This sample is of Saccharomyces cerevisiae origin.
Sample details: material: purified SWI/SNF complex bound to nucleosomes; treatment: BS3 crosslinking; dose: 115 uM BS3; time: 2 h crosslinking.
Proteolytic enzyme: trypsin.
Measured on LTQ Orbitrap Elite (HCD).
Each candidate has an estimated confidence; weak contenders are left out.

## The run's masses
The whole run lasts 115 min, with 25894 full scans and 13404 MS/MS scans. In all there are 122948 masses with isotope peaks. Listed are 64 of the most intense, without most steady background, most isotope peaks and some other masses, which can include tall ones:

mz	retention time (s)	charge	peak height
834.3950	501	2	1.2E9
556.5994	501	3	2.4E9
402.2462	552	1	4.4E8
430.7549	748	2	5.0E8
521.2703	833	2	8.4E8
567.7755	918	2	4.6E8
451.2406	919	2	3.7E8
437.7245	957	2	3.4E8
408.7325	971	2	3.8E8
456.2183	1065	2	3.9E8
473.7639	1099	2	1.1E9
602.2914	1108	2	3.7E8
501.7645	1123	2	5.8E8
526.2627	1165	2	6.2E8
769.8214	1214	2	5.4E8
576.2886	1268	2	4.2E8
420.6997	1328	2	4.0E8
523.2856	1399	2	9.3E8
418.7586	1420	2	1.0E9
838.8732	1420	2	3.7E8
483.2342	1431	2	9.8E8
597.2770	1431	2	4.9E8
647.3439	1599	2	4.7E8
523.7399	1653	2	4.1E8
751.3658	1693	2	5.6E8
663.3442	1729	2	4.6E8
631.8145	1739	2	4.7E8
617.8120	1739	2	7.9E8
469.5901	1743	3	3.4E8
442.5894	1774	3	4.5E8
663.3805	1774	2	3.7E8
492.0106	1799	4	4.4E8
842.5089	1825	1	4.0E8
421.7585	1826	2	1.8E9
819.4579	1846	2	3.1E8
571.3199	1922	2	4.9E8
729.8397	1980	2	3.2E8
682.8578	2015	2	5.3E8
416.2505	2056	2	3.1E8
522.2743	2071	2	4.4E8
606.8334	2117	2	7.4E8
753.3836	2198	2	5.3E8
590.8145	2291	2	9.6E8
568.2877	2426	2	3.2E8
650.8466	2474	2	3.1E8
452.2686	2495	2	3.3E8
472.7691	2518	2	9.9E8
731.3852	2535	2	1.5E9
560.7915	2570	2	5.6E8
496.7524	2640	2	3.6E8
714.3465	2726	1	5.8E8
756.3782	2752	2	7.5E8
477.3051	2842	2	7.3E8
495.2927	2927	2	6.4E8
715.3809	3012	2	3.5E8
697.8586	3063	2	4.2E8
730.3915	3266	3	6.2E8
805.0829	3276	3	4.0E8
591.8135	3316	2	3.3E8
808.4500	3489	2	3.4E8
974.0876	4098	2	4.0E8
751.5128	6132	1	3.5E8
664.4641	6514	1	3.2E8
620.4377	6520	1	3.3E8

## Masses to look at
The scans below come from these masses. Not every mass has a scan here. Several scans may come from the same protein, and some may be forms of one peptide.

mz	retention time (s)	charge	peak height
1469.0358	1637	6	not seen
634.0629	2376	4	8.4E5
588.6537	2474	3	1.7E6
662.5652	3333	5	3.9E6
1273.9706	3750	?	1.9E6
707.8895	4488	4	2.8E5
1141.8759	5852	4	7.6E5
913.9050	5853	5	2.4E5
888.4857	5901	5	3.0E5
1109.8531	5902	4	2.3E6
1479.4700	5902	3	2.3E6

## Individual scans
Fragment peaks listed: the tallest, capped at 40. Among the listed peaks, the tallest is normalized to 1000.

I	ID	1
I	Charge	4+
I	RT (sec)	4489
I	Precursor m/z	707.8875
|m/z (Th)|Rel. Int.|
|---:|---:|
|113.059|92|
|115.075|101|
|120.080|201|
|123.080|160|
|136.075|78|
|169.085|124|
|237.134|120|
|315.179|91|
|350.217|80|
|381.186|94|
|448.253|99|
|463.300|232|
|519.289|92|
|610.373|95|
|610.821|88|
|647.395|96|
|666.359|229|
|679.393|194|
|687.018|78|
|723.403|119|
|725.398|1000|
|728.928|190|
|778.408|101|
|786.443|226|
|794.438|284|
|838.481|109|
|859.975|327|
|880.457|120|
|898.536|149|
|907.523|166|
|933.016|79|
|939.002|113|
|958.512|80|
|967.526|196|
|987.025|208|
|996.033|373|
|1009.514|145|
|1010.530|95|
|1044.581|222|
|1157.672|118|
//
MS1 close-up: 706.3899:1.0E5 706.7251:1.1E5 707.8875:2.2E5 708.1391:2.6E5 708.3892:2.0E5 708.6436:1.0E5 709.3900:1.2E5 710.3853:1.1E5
Marked peaks: 723.40: y7; 794.44: y8; 907.52: y9; 1044.58: y10; 1157.67: y11; 679.39: y13^2+; 728.93: y14^2+; 786.44: y15^2+; 859.98: y16^2+; 939.00: y18^2+; 967.53: y19^2+; 996.03: y20^2+; 237.13: b2; 350.22: b3; 463.30: b4; 610.37: b5; 725.40: b6; 838.48: b7; 448.25: b8^2+; 958.51: y19-H2O^2+; 987.03: y20-H2O^2+; 120.08: imm(F); 136.08: imm(Y)
Candidate peptides:
* HVLIFDLGGGTFDVSLLHIAGGVYTVK: 0.99

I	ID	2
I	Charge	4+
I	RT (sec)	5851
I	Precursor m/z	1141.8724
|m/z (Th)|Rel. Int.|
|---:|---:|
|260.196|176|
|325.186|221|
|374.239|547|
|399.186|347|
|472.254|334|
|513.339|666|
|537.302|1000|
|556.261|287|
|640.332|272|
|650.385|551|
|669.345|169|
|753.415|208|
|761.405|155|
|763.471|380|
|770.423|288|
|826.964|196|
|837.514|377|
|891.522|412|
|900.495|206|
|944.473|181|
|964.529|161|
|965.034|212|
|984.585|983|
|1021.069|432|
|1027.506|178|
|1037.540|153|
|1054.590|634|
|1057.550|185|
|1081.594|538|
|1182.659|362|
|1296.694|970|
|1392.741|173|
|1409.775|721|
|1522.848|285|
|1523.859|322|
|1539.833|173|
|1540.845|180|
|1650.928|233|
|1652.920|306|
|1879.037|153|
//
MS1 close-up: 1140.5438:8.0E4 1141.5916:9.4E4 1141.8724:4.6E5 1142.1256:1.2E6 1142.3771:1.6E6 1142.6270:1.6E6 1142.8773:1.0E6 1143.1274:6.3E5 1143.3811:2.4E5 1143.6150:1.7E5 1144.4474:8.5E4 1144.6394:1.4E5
Marked peaks: 260.20: y2; 374.24: y3; 537.30: y4; 650.39: y5; 763.47: y6; 891.52: y7; 1054.59: y8; 1182.66: y9; 1296.69: y10; 1409.78: y11; 1522.85: y12; 1650.93: y13; 1879.04: y15; 1081.59: y18^2+; 513.34: b5; 837.51: b8; 984.59: b9; 1539.83: b14; 770.42: b14^2+; 1652.92: b15; 826.96: b15^2+; 900.50: b16^2+; 964.53: b17^2+; 1021.07: b18^2+; 640.33: y10-NH3^2+; 1392.74: y11-NH3; 753.42: y12-NH3^2+; 325.19: int IPN; 399.19: int PSVD; 472.25: int PNLF; 556.26: int PTDLE; 669.35: int PTDLEI; 965.03: b17^2+ isotope; 1523.86: y12 isotope; 1540.85: b14 isotope
Candidate peptides:
* KIASIPNLFPTDLEIFQLFTNPSVDIQIINQYQLLYNLK: 0.99

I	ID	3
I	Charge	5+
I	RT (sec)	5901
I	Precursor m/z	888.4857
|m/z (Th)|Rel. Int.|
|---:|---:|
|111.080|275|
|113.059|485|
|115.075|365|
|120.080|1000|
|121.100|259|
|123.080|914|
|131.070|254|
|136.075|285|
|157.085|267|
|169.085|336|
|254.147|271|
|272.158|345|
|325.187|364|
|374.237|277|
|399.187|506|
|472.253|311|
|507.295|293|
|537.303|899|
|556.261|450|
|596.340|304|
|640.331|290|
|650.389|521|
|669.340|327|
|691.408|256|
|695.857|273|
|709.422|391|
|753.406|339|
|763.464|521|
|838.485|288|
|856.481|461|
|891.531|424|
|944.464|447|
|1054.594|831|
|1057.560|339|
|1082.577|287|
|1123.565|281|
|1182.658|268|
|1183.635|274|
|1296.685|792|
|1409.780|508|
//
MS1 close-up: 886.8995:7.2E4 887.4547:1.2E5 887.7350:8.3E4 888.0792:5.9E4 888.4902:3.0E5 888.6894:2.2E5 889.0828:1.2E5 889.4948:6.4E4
Marked peaks: 374.24: y3; 537.30: y4; 650.39: y5; 763.46: y6; 891.53: y7; 1182.66: y9; 1296.69: y10; 1409.78: y11; 272.16: b3; 596.34: b6; 709.42: b7; 856.48: b8; 1054.59: b10; 640.33: y10-NH3^2+; 254.15: b3-H2O; 691.41: b7-H2O; 838.49: b8-H2O; 325.19: int IPN; 399.19: int PSVD; 472.25: int PNLF; 556.26: int PTDLE; 120.08: imm(F); 136.08: imm(Y)
Candidate peptides:
* IASIPNLFPTDLEIFQLFTNPSVDIQIINQYQLLYNLK via the M+2 peak: 0.75
* IASIPNLFPTDLEIFQLFTN(+0.98)PSVDIQIINQYQLLYNLK via the M+1 peak: 0.05

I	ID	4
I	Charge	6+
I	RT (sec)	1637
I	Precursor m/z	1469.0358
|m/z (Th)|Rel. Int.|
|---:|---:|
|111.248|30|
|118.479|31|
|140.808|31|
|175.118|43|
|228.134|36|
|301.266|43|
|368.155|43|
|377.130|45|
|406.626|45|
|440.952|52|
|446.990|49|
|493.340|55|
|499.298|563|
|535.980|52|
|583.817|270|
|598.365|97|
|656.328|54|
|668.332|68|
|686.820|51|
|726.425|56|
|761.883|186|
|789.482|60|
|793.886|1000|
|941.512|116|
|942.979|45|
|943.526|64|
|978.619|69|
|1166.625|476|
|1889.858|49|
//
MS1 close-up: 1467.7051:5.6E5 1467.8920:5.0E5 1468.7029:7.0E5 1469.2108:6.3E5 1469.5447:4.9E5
Marked peaks: none
Candidate peptides: no peptide assigned

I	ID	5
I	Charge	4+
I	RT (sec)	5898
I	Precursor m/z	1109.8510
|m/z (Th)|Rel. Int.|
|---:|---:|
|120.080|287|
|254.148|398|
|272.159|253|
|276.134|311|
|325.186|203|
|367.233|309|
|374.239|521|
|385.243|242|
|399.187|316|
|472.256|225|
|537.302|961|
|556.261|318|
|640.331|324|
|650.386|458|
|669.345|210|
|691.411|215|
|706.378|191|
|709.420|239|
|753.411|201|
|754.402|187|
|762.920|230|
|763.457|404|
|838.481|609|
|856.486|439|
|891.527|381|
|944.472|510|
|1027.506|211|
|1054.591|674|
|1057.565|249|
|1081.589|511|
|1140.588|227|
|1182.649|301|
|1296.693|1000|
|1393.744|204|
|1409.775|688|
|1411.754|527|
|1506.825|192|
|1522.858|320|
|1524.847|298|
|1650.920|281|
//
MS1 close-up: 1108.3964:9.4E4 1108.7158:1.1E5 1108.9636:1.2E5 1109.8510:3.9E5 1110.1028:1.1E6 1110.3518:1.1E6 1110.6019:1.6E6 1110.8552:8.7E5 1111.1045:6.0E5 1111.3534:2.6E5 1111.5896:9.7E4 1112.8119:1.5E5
Compared with scan 2, the neutral mass is about 128.09 Da lighter. Recurring here: that scan's y5, y7, y9, y10, y11, y12, y13 and y18^2+. Shifted by that mass: that scan's b5 to 385.24 (b4 here), b8 to 709.42 (b7 here), b9 to 856.49 (b8 here), b14 to 1411.75 (b13 here).
Marked peaks: 374.24: y3; 537.30: y4; 650.39: y5; 891.53: y7; 1182.65: y9; 1296.69: y10; 1409.78: y11; 1522.86: y12; 1650.92: y13; 1081.59: y18^2+; 272.16: b3; 385.24: b4; 709.42: b7; 856.49: b8; 1054.59: b10; 1411.75: b13; 640.33: y10-NH3^2+; 254.15: b3-H2O; 367.23: b4-H2O; 691.41: b7-H2O; 838.48: b8-H2O; 1393.74: b13-H2O; 1506.83: b14-H2O; 276.13: int FQ; 325.19: int IPN; 399.19: int PSVD; 472.26: int PNLF; 556.26: int PTDLE; 669.35: int PTDLEI; 120.08: imm(F)
Candidate peptides:
* IASIPNLFPTDLEIFQLFTNPSVDIQIINQYQLLYNLK: 0.90

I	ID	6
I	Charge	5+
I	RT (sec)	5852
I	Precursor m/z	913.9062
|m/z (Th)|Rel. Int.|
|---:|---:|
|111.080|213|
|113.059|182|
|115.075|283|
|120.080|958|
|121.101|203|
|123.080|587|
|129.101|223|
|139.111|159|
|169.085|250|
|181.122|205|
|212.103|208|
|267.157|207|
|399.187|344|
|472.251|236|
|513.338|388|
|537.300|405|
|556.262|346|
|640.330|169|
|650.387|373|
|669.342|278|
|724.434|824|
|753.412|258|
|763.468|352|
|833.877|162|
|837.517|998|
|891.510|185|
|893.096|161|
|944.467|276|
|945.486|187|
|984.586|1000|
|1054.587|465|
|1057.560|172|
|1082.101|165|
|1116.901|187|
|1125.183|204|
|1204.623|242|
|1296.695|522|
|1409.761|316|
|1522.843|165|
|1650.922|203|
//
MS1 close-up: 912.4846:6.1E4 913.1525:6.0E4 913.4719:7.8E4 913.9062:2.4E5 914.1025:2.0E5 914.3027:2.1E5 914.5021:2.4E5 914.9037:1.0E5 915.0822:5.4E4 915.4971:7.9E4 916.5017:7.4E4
Marked peaks: 537.30: y4; 650.39: y5; 763.47: y6; 1054.59: y8; 1296.70: y10; 1409.76: y11; 1522.84: y12; 1650.92: y13; 513.34: b5; 724.43: b7; 837.52: b8; 984.59: b9; 129.10: y1-H2O; 640.33: y10-NH3^2+; 753.41: y12-NH3^2+; 212.10: int PN; 399.19: int PSVD; 472.25: int PNLF; 556.26: int PTDLE; 669.34: int PTDLEI; 120.08: imm(F)
Candidate peptides:
* KIASIPNLFPTDLEIFQLFTNPSVDIQIINQYQLLYNLK via the M+1 peak: 0.80
* KIASIPNLFPTDLEIFQLFTN(+0.98)PSVDIQIINQYQLLYNLK: 0.05

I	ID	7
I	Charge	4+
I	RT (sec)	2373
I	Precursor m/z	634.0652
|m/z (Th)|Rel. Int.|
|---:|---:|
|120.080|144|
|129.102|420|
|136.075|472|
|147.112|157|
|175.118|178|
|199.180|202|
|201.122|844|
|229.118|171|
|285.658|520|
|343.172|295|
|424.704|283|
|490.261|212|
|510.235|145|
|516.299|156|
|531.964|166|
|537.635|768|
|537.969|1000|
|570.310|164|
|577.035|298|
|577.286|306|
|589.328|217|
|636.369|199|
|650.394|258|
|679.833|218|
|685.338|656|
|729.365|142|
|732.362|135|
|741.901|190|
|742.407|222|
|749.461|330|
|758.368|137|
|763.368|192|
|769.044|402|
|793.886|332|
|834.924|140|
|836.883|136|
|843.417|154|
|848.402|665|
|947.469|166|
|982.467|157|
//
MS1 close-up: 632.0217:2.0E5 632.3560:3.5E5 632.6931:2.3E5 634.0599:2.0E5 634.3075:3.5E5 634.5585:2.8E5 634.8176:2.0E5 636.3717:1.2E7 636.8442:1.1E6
Marked peaks: none
Candidate peptides: unassigned

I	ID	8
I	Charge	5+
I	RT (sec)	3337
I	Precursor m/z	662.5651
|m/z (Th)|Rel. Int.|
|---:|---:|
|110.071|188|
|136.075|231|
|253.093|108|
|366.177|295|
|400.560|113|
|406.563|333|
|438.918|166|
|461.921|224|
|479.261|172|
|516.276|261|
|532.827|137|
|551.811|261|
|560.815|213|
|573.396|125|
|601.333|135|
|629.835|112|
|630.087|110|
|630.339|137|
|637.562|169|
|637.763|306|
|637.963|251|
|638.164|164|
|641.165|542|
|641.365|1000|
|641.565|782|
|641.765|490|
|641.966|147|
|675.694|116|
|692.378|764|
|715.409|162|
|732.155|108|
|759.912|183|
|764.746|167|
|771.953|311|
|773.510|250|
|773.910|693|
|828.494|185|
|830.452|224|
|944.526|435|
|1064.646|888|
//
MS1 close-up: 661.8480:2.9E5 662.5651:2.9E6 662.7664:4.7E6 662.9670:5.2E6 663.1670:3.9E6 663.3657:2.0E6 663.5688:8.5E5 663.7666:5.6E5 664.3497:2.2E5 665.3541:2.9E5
Marked peaks: none
Candidate peptides: not identified

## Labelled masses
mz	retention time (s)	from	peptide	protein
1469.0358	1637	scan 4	not assigned	-
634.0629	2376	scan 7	not assigned	-
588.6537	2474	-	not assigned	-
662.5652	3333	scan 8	not assigned	-
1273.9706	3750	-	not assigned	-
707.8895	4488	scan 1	HVLIFDLGGGTFDVSLLHIAGGVYTVK	SSB2 (or a close relative)
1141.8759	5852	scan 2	KIASIPNLFPTDLEIFQLFTNPSVDIQIINQYQLLYNLK	SWI1
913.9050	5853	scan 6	KIASIPNLFPTDLEIFQLFTNPSVDIQIINQYQLLYNLK via the M+1 peak (uncertain)	SWI1
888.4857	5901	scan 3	IASIPNLFPTDLEIFQLFTNPSVDIQIINQYQLLYNLK via the M+2 peak (uncertain)	SWI1
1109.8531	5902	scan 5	IASIPNLFPTDLEIFQLFTNPSVDIQIINQYQLLYNLK	SWI1
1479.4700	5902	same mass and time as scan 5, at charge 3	IASIPNLFPTDLEIFQLFTNPSVDIQIINQYQLLYNLK	SWI1

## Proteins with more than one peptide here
- Scans 2, 3, 5 and 6: 2 peptides of SWI/SNF chromatin-remodeling complex subunit SWI1 (SWI1, P09547). These scans cover residues 1268-1306 of its 1314 residues.